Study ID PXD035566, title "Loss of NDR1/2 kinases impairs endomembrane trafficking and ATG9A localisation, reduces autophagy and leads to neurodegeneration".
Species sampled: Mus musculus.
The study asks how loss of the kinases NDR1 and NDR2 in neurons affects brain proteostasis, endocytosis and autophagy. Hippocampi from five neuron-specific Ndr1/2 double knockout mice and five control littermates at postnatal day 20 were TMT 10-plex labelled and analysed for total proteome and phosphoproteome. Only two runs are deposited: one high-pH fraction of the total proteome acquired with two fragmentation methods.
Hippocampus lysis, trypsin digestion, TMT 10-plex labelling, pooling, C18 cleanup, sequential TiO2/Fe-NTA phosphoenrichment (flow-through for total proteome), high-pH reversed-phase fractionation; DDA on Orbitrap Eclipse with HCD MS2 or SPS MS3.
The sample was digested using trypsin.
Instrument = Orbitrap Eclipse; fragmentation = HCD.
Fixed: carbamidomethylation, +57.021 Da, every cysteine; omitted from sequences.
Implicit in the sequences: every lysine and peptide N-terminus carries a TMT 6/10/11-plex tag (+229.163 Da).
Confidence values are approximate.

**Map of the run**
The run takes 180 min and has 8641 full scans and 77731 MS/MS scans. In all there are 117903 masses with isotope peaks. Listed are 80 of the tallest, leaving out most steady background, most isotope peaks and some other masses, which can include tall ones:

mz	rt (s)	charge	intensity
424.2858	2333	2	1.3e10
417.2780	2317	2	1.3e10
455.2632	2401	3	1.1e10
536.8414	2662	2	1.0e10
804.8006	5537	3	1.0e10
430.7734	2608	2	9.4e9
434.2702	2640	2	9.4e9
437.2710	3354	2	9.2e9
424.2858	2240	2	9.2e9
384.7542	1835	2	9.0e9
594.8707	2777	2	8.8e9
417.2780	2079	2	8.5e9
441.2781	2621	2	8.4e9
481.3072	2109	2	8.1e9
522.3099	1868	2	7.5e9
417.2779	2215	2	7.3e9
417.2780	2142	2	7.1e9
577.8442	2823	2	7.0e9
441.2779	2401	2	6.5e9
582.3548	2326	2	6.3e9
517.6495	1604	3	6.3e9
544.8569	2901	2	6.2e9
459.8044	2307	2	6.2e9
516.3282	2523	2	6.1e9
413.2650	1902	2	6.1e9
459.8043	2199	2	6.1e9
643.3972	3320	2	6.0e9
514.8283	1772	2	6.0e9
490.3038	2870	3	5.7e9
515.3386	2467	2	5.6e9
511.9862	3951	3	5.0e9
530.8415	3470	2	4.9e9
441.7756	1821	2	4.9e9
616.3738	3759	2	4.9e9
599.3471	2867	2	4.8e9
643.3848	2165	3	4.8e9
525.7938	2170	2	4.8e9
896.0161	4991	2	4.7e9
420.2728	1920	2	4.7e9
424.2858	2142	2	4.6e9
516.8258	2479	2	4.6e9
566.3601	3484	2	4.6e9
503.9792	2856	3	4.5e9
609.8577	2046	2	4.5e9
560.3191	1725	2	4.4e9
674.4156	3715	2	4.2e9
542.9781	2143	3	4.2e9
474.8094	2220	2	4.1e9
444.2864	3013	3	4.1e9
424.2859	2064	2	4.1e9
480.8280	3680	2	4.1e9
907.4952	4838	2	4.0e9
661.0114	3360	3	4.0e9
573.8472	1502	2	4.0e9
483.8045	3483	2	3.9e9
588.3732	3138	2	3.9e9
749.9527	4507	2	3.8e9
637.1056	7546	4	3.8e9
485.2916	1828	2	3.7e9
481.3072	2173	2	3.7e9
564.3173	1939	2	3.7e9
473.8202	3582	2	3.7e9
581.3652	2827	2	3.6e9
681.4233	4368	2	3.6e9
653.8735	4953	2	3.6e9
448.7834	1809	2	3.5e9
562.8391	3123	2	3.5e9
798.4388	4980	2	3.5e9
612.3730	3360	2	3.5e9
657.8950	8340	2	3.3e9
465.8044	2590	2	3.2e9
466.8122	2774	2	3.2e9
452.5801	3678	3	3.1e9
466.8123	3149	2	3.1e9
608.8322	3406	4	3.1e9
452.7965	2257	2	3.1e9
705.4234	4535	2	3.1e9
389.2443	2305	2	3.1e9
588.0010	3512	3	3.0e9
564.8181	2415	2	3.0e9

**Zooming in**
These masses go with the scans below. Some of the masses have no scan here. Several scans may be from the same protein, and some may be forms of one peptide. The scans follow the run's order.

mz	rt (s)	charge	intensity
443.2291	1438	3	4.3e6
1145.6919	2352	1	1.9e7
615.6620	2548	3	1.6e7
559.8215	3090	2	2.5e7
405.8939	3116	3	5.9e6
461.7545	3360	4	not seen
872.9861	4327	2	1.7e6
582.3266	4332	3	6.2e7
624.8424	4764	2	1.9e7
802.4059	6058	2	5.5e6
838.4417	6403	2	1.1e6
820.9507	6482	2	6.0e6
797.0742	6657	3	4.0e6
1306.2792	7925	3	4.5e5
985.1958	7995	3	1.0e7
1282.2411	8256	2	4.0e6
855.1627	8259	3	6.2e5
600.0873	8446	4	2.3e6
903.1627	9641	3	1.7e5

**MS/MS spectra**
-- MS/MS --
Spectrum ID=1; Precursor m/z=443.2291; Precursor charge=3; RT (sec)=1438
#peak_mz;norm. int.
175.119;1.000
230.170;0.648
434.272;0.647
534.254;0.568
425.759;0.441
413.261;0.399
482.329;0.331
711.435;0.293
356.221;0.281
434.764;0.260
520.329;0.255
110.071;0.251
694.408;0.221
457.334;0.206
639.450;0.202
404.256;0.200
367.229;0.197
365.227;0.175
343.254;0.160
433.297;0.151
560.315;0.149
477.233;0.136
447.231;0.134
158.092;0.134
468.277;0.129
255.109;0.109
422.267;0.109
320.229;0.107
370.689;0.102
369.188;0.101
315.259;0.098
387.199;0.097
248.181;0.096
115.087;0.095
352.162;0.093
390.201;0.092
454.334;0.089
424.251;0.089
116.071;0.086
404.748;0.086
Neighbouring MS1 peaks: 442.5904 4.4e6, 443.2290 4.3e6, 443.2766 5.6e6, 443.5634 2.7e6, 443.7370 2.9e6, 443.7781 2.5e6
Suggested sequence: CSGPHINSAR
How sure: confident, 99%
Protein: Myotubularin-related protein 5 (Sbf1, Q6ZPE2)
Assignments: 175.119 y1, 447.231 y4, 560.315 y5, 390.201 b1, 477.233 b2, 534.254 b3, 158.092 y1-NH3, 110.071 imm H, 230.170 tag ion

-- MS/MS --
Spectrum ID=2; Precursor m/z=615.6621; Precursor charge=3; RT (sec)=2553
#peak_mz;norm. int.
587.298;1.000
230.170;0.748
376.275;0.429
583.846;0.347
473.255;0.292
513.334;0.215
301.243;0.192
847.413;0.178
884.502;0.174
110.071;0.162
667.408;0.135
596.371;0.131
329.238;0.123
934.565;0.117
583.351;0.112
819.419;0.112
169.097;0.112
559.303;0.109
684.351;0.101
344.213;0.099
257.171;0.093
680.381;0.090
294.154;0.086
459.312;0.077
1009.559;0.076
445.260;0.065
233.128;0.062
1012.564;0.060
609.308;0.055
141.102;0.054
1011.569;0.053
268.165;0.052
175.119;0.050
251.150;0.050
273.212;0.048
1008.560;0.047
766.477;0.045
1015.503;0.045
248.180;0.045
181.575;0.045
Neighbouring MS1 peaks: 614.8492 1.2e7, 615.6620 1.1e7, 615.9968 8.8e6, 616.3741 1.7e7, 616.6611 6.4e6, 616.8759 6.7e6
Suggested sequence: NENPYPAVAM(+15.99)HK
How sure: confident, 99%
Protein: Myotubularin-related protein 5 (Sbf1, Q6ZPE2)
Assignments: 376.275 y1, 513.334 y2, 257.171 y2++, 344.213 b1, 473.255 b2, 587.298 b3, 684.351 b4, 847.413 b5, 1015.503 b7, 596.371 y3-CH4SO, 667.408 y4-CH4SO, 766.477 y5-CH4SO, 934.565 y7-CH4SO, 445.260 a2, 559.303 a3, 819.419 a5, 141.102 PA-CO internal, 169.097 PA internal, 268.165 PAV internal, 110.071 imm H, 230.170 tag ion

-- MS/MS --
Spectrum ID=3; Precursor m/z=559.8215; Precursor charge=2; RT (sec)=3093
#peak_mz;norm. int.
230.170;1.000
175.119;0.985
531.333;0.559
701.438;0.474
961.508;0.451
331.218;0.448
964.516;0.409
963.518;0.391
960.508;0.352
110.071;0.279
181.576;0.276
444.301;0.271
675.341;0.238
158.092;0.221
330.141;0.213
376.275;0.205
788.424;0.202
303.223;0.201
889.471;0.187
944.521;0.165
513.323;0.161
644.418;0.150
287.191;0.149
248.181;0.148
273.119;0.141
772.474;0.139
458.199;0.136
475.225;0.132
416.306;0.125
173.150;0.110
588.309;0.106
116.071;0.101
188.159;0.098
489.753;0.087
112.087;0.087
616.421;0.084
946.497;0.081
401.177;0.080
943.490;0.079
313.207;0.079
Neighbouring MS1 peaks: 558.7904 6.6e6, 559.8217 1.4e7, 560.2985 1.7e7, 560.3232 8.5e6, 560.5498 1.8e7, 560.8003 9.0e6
Suggested sequence: TISLGAGDR
How sure: confident, 99%
Protein: Myotubularin-related protein 5 (Sbf1, Q6ZPE2)
Assignments: 175.119 y1, 475.225 y5, 588.309 y6, 675.341 y7, 788.424 y8, 331.218 b1, 444.301 b2, 531.333 b3, 644.418 b4, 701.438 b5, 772.474 b6, 944.521 b8, 158.092 y1-NH3, 273.119 y2-NH3, 330.141 y3-NH3, 401.177 y4-NH3, 458.199 y5-NH3, 513.323 b3-H2O, 303.223 a1, 416.306 a2, 616.421 a4, 112.087 imm R-NH3, 230.170 tag ion

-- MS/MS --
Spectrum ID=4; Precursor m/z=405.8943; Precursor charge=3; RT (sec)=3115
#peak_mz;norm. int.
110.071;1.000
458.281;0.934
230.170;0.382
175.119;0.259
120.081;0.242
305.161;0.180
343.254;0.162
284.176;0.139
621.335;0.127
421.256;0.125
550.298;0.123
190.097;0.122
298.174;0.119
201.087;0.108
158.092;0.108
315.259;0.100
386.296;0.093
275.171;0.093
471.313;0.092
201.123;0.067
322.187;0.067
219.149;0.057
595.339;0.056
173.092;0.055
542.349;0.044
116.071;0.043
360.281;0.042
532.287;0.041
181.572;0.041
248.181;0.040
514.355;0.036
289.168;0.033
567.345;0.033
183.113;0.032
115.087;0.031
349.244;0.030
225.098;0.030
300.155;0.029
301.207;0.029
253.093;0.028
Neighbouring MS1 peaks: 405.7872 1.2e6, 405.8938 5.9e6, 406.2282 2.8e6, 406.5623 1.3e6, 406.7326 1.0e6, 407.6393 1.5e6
Suggested sequence: LDHAEVFR
How sure: confident, 99%
Protein: Myotubularin-related protein 5 (Sbf1, Q6ZPE2)
Assignments: 175.119 y1, 322.187 y2, 421.256 y3, 550.298 y4, 621.335 y5, 343.254 b1, 458.281 b2, 595.339 b3, 298.174 b3++, 158.092 y1-NH3, 305.161 y2-NH3, 532.287 y4-H2O, 289.168 b3-H2O++, 315.259 a1, 567.345 a3, 173.092 AE-CO internal, 201.087 AE internal, 225.098 DH-CO internal, 253.093 DH internal, 300.155 AEV internal, 110.071 imm H, 120.081 imm F, 230.170 tag ion

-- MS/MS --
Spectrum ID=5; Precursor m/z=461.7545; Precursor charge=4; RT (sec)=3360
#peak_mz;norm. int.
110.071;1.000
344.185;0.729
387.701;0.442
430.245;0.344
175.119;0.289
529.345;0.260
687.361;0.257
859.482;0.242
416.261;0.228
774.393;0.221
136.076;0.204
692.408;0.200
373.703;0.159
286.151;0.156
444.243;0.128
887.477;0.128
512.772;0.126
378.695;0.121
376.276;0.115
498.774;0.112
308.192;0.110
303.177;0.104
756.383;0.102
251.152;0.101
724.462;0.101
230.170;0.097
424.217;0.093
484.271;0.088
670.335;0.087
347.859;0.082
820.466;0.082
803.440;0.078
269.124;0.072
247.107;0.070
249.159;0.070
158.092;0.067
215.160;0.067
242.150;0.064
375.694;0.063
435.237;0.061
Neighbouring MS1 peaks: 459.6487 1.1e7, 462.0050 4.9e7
Suggested sequence: RDADSIHQYLLQR
How sure: confident, 99%
Protein: Puromycin-sensitive aminopeptidase (Npepps, Q11011)
Assignments: 175.119 y1, 303.177 y2, 416.261 y3, 529.345 y4, 692.408 y5, 820.466 y6, 251.152 b2++, 687.361 b4, 344.185 b4++, 774.393 b5, 387.701 b5++, 887.477 b6, 444.243 b6++, 512.772 b7++, 158.092 y1-NH3, 286.151 y2-NH3, 803.440 y6-NH3, 484.271 b2-NH3, 242.150 b2-H2O++, 670.335 b4-NH3, 756.383 b5-H2O, 378.695 b5-H2O++, 435.237 b6-H2O++, 859.482 a6, 110.071 imm H, 136.076 imm Y, 230.170 tag ion

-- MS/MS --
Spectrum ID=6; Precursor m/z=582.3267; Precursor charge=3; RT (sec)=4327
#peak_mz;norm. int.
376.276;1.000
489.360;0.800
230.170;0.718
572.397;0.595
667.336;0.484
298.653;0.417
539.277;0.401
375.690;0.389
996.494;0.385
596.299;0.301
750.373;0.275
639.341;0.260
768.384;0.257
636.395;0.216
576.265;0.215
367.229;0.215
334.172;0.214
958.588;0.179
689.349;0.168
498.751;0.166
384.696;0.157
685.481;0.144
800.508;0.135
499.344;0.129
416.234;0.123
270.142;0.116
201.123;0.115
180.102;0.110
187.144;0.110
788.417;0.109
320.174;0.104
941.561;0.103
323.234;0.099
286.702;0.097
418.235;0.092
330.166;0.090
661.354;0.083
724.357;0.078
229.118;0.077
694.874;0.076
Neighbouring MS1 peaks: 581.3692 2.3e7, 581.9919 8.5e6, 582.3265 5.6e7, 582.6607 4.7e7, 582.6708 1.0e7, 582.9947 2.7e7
Suggested sequence: HGDGATLDIM(+15.99)LK
How sure: confident, 99%
Protein: Puromycin-sensitive aminopeptidase (Npepps, Q11011)
Assignments: 376.276 y1, 489.360 y2, 636.395 y3, 367.229 b1, 539.277 b3, 270.142 b3++, 596.299 b4, 298.653 b4++, 667.336 b5, 334.172 b5++, 768.384 b6, 384.696 b6++, 996.494 b8, 498.751 b8++, 572.397 y3-CH4SO, 685.481 y4-CH4SO, 800.508 y5-CH4SO, 750.373 b6-H2O, 375.690 b6-H2O++, 639.341 a5, 201.123 LD-CO internal, 229.118 LD internal, 330.166 TLD internal, 230.170 tag ion
Likely interfering peptide: ADCLVPSEIRK (3+), giving 416.234 b2, 576.265 b3, 689.349 b4, 788.417 b5, 958.588 y6

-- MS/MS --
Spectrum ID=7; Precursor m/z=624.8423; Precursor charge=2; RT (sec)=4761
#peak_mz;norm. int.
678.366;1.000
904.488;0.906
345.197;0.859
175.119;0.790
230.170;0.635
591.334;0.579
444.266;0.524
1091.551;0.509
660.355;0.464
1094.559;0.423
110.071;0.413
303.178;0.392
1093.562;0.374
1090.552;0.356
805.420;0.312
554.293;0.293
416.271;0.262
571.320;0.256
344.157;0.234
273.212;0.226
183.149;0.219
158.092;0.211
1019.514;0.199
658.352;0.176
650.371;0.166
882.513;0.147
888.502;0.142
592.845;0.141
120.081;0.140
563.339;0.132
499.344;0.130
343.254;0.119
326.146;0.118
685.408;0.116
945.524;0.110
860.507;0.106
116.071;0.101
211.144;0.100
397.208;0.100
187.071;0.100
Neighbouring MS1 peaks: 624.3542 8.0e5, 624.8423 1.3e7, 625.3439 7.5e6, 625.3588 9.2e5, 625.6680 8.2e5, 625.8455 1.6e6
Suggested sequence: DVFSPIGER
How sure: confident, 99%
Protein: Puromycin-sensitive aminopeptidase (Npepps, Q11011)
Assignments: 175.119 y1, 571.320 y5, 658.352 y6, 805.420 y7, 904.488 y8, 345.197 b1, 444.266 b2, 591.334 b3, 678.366 b4, 888.502 b6, 945.524 b7, 158.092 y1-NH3, 344.157 y3-NH3, 554.293 y5-NH3, 660.355 b4-H2O, 416.271 a2, 563.339 a3, 650.371 a4, 860.507 a6, 183.149 PI-CO internal, 187.071 GE internal, 211.144 PI internal, 397.208 PIGE internal, 120.081 imm F, 230.170 tag ion

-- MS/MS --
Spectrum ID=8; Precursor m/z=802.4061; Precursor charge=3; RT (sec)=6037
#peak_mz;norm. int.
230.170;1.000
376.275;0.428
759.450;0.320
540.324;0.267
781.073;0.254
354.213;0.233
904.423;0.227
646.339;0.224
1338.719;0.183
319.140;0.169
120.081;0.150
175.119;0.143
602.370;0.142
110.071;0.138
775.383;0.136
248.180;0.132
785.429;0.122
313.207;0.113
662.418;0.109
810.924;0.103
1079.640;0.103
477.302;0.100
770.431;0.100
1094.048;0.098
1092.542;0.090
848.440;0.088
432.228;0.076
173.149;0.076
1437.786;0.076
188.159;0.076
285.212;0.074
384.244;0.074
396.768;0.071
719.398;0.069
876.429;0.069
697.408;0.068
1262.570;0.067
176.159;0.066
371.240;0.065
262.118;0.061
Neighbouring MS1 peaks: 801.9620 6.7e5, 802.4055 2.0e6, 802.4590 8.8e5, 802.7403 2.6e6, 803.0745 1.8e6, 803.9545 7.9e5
Suggested sequence: M(+15.99)AFDEEVGSDSAELFRK
How sure: probable, 90%
Protein: Myotubularin-related protein 5 (Sbf1, Q6ZPE2)
Assignments: 376.275 y1, 396.768 y4++, 1079.640 y7, 540.324 y7++, 1338.719 y10, 1437.786 y11, 719.398 y11++, 848.440 y13++, 662.418 y3-NH3, 384.244 b2-CH4SO, 646.339 b4-CH4SO, 775.383 b5-CH4SO, 904.423 b6-CH4SO, 1262.570 b10-CH4SO, 781.073 prec-CH4SO+++, 120.081 imm F, 230.170 tag ion

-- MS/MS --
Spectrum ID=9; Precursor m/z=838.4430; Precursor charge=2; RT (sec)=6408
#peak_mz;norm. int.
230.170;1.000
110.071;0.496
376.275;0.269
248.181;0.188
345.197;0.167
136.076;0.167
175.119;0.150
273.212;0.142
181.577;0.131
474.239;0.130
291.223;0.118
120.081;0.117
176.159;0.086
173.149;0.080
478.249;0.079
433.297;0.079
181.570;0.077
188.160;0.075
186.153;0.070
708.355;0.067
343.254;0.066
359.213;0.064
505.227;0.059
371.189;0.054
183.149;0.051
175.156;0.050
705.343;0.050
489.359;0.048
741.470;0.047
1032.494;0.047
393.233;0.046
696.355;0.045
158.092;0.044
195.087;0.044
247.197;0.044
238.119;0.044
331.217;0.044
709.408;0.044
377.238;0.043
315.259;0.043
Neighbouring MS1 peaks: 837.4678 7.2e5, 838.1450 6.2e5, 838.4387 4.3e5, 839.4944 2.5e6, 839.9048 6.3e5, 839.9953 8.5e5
Suggested sequence: N(+0.98)CISYVFEGK
How sure: confident, 99%
Protein: Myotubularin-related protein 5 (Sbf1, Q6ZPE2)
Assignments: 376.275 y1, 433.297 y2, 709.408 y4, 345.197 b1, 505.227 b2, 705.343 b4, 120.081 imm F, 136.076 imm Y, 230.170 tag ion

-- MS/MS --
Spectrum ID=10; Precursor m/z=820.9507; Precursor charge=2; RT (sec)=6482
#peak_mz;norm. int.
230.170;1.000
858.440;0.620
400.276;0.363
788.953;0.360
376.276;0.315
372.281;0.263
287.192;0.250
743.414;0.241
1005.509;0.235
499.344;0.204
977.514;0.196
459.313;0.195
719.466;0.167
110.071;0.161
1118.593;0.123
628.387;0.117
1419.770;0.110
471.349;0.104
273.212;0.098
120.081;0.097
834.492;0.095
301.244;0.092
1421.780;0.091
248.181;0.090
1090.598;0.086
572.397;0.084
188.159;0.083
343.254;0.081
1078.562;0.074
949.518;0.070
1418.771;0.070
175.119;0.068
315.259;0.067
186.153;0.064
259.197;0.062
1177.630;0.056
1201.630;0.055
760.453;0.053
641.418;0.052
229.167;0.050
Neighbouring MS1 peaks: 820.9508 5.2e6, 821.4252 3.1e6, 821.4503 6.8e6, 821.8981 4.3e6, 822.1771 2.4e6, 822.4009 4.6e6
Suggested sequence: GLVEDDFLM(+15.99)K
How sure: confident, 99%
Protein: Myotubularin-related protein 5 (Sbf1, Q6ZPE2)
Assignments: 376.276 y1, 287.192 b1, 400.276 b2, 499.344 b3, 628.387 b4, 743.414 b5, 858.440 b6, 1005.509 b7, 1118.593 b8, 459.313 y2-CH4SO, 572.397 y3-CH4SO, 719.466 y4-CH4SO, 834.492 y5-CH4SO, 949.518 y6-CH4SO, 1078.562 y7-CH4SO, 1177.630 y8-CH4SO, 1201.630 b9-CH4SO, 259.197 a1, 372.281 a2, 471.349 a3, 977.514 a7, 1090.598 a8, 788.953 prec-CH4SO++, 120.081 imm F, 230.170 tag ion

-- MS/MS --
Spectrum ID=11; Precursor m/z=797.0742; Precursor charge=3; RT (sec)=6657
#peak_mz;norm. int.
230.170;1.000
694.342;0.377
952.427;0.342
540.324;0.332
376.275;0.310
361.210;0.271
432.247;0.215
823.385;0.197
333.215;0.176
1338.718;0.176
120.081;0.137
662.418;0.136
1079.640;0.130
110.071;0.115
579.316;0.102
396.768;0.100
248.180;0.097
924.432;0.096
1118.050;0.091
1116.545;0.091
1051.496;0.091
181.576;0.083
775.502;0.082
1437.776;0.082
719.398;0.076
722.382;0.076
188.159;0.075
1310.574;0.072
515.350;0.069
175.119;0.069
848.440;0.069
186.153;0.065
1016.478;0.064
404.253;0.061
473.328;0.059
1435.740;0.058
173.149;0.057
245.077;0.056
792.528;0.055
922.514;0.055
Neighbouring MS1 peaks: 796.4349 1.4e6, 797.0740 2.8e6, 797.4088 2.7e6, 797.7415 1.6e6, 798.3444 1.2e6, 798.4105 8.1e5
Compared with scan 8, this peptide measures about 16.00 Da lighter. Shared peaks include scan 8's y1, y4++, y7, y7++, y10, y11, y11++ and y13++.
Suggested sequence: MAFDEEVGSDSAELFRK
How sure: confident, 99%
Protein: Myotubularin-related protein 5 (Sbf1, Q6ZPE2)
Assignments: 376.275 y1, 792.528 y4, 396.768 y4++, 1079.640 y7, 540.324 y7++, 1338.718 y10, 1437.776 y11, 719.398 y11++, 848.440 y13++, 361.210 b1, 432.247 b2, 579.316 b3, 694.342 b4, 823.385 b5, 952.427 b6, 1051.496 b7, 1310.574 b10, 515.350 y2-NH3, 662.418 y3-NH3, 775.502 y4-NH3, 333.215 a1, 404.253 a2, 924.432 a6, 245.077 DE internal, 120.081 imm F, 230.170 tag ion

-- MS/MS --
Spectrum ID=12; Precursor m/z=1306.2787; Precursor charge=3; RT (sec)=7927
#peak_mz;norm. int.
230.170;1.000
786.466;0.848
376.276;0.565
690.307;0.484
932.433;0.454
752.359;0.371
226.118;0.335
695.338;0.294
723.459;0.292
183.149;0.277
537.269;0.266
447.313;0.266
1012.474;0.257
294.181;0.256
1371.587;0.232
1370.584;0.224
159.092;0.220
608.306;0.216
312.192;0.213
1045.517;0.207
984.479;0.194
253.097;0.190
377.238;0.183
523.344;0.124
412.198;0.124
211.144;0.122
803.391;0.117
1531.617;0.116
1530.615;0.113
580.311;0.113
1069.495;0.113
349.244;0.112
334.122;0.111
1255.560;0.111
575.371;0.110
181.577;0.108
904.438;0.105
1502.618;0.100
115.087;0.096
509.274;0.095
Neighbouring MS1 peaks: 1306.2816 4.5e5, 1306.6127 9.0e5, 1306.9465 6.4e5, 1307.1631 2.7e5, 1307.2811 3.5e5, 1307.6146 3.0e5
Suggested sequence: FCASGPYGGEDCPQWM(+15.99)VPITISTSEDPNQAK
How sure: probable, 90%
Protein: Puromycin-sensitive aminopeptidase (Npepps, Q11011)
Assignments: 376.276 y1, 447.313 y2, 575.371 y3, 786.466 y5, 377.238 b1, 537.269 b2, 608.306 b3, 695.338 b4, 752.359 b5, 1012.474 b7, 1069.495 b8, 1255.560 b10, 1370.584 b11, 1530.615 b12, 349.244 a1, 509.274 a2, 580.311 a3, 984.479 a7, 1502.618 a12, 183.149 PI-CO internal, 211.144 PI internal, 226.118 PQ internal, 294.181 PIT-H2O internal, 312.192 PIT internal, 334.122 WM(+15.99) internal, 412.198 PQW internal, 159.092 imm W, 230.170 tag ion, 1371.587 b11 isotope, 1531.617 b12 isotope

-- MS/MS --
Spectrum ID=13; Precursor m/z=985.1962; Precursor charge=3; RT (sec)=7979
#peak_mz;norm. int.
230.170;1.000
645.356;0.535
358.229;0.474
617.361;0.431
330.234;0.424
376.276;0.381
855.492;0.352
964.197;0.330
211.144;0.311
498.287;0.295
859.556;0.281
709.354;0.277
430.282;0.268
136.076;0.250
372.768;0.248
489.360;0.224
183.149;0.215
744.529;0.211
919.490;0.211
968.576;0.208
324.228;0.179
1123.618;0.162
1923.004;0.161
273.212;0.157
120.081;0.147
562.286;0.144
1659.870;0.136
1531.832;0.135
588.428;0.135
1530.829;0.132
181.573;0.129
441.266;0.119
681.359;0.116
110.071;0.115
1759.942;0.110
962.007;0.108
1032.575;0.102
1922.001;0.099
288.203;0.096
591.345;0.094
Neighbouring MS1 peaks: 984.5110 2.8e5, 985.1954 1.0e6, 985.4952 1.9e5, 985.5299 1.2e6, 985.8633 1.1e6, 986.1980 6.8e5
Suggested sequence: QM(+15.99)GFPLIYVEAEQVEDDRVLK
How sure: confident, 99%
Protein: Puromycin-sensitive aminopeptidase (Npepps, Q11011)
Assignments: 376.276 y1, 489.360 y2, 588.428 y3, 744.529 y4, 372.768 y4++, 859.556 y5, 430.282 y5++, 1530.829 y11, 1659.870 y12, 1922.001 y14, 358.229 b1, 562.286 b3, 709.354 b4, 919.490 b6, 1032.575 b7, 441.266 b2-CH4SO, 498.287 b3-CH4SO, 645.356 b4-CH4SO, 855.492 b6-CH4SO, 968.576 b7-CH4SO, 330.234 a1, 681.359 a4, 183.149 PL-CO internal, 211.144 PL internal, 324.228 PLI internal, 120.081 imm F, 136.076 imm Y, 230.170 tag ion, 1531.832 y11 isotope, 1923.004 y14 isotope

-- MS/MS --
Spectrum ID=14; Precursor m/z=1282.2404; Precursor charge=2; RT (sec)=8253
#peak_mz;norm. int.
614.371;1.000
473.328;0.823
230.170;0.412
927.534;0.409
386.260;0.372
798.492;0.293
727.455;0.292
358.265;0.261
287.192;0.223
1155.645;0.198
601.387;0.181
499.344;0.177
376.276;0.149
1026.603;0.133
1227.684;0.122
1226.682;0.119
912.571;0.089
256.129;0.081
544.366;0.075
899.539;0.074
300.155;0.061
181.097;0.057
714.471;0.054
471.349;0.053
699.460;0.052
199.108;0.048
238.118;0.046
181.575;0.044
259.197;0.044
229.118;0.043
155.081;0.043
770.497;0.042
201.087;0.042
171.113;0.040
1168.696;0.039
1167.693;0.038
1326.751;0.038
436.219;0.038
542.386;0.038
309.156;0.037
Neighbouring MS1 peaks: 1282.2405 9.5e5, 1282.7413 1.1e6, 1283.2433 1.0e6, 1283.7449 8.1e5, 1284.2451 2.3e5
Suggested sequence: GVIDLAEVEAVAPGTPTIGAPK
How sure: confident, 99%
Protein: Myotubularin-related protein 5 (Sbf1, Q6ZPE2)
Assignments: 376.276 y1, 473.328 y2, 544.366 y3, 601.387 y4, 714.471 y5, 912.571 y7, 1167.693 y10, 287.192 b1, 386.260 b2, 499.344 b3, 614.371 b4, 727.455 b5, 798.492 b6, 927.534 b7, 1026.603 b8, 1155.645 b9, 1226.682 b10, 259.197 a1, 358.265 a2, 471.349 a3, 699.460 a5, 770.497 a6, 899.539 a7, 155.081 PG internal, 171.113 AV internal, 181.097 TP-H2O internal, 199.108 TP internal, 201.087 AE internal, 229.118 ID internal, 238.118 PGT-H2O internal, 256.129 PGT internal, 300.155 DLA internal, 230.170 tag ion, 1168.696 y10 isotope, 1227.684 b10 isotope

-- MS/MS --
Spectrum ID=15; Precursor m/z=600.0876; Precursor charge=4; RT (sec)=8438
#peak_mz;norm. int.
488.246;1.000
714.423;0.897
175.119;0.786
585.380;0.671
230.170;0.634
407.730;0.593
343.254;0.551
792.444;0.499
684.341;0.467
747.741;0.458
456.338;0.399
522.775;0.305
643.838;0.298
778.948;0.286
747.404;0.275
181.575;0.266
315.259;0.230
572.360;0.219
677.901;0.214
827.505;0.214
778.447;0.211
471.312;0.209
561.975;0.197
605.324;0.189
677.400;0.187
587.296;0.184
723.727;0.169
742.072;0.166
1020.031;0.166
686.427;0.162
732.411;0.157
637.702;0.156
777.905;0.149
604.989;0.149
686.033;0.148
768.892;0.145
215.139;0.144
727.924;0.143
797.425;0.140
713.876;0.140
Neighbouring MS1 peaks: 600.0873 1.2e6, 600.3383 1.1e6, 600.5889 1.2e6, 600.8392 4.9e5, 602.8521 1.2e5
Suggested sequence: LLEELQRLETELGRPSER
How sure: confident, 99%
Protein: Myotubularin-related protein 5 (Sbf1, Q6ZPE2)
Assignments: 175.119 y1, 488.246 y4, 407.730 y7++, 522.775 y9++, 587.296 y10++, 643.838 y11++, 561.975 y14+++, 604.989 y15+++, 343.254 b1, 456.338 b2, 585.380 b3, 714.423 b4, 827.505 b5, 677.400 b9++, 727.924 b10++, 792.444 b11++, 684.341 y6-NH3, 797.425 y7-NH3, 315.259 a1, 686.427 a4, 230.170 tag ion, 605.324 y15+++ isotope, 677.901 b9++ isotope

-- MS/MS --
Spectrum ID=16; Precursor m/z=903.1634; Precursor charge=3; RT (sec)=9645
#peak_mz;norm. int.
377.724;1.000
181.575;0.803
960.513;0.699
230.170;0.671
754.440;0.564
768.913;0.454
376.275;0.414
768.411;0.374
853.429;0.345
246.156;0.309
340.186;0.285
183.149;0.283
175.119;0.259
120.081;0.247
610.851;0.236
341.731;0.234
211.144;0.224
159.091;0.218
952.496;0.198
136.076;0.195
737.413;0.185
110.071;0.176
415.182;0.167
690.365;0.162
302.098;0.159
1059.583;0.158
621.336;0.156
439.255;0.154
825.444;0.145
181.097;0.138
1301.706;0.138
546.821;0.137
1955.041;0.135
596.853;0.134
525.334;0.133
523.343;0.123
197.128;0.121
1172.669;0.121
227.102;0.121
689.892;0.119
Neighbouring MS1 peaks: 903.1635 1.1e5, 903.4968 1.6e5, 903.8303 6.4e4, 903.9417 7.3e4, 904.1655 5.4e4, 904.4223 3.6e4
Suggested sequence: GVRPDPLQQWELVPIEVFEAR
How sure: confident, 99%
Protein: Myotubularin-related protein 5 (Sbf1, Q6ZPE2)
Assignments: 175.119 y1, 246.156 y2, 621.336 y5, 960.513 y8, 1059.583 y9, 1172.669 y10, 1301.706 y11, 754.440 b5, 377.724 b5++, 546.821 b8++, 610.851 b9++, 768.411 b11++, 525.334 b3-NH3, 737.413 b5-NH3, 183.149 PL-CO internal, 197.128 VP internal, 211.144 PL internal, 340.186 PIE internal, 439.255 ELVP internal, 120.081 imm F, 159.091 imm W, 230.170 tag ion, 768.913 b11++ isotope

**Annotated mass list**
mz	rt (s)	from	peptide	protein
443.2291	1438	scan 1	CSGPHINSAR	Sbf1
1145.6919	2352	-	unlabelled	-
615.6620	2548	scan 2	NENPYPAVAM(+15.99)HK	Sbf1
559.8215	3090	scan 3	TISLGAGDR	Sbf1
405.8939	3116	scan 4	LDHAEVFR	Sbf1
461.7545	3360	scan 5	RDADSIHQYLLQR	Npepps
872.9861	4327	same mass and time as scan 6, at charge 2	HGDGATLDIM(+15.99)LK	Npepps
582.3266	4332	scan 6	HGDGATLDIM(+15.99)LK	Npepps
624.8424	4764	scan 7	DVFSPIGER	Npepps
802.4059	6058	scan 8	M(+15.99)AFDEEVGSDSAELFRK	Sbf1
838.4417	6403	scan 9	N(+0.98)CISYVFEGK	Sbf1
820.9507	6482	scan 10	GLVEDDFLM(+15.99)K	Sbf1
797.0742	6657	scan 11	MAFDEEVGSDSAELFRK	Sbf1
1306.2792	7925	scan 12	FCASGPYGGEDCPQWM(+15.99)VPITISTSEDPNQAK	Npepps
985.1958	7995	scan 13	QM(+15.99)GFPLIYVEAEQVEDDRVLK	Npepps
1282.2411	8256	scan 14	GVIDLAEVEAVAPGTPTIGAPK	Sbf1
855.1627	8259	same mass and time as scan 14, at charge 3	GVIDLAEVEAVAPGTPTIGAPK	Sbf1
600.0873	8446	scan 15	LLEELQRLETELGRPSER	Sbf1
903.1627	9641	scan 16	GVRPDPLQQWELVPIEVFEAR	Sbf1

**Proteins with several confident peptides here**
- Scans 1, 2, 3, 4, 8, 9, 10, 11, 14, 15 and 16: 10 peptides of Myotubularin-related protein 5 (Sbf1, Q6ZPE2). These scans cover residues 139-146, 185-193, 409-418, 477-488, 552-561, 568-577, 993-1009, 1337-1357, 1653-1670 and 1805-1826 of its 1867 residues.
- Scans 5, 6, 7, 12 and 13: 5 peptides of Puromycin-sensitive aminopeptidase (Npepps, Q11011). These scans cover residues 501-521, 527-557, 682-690, 755-766 and 901-913 of its 920 residues.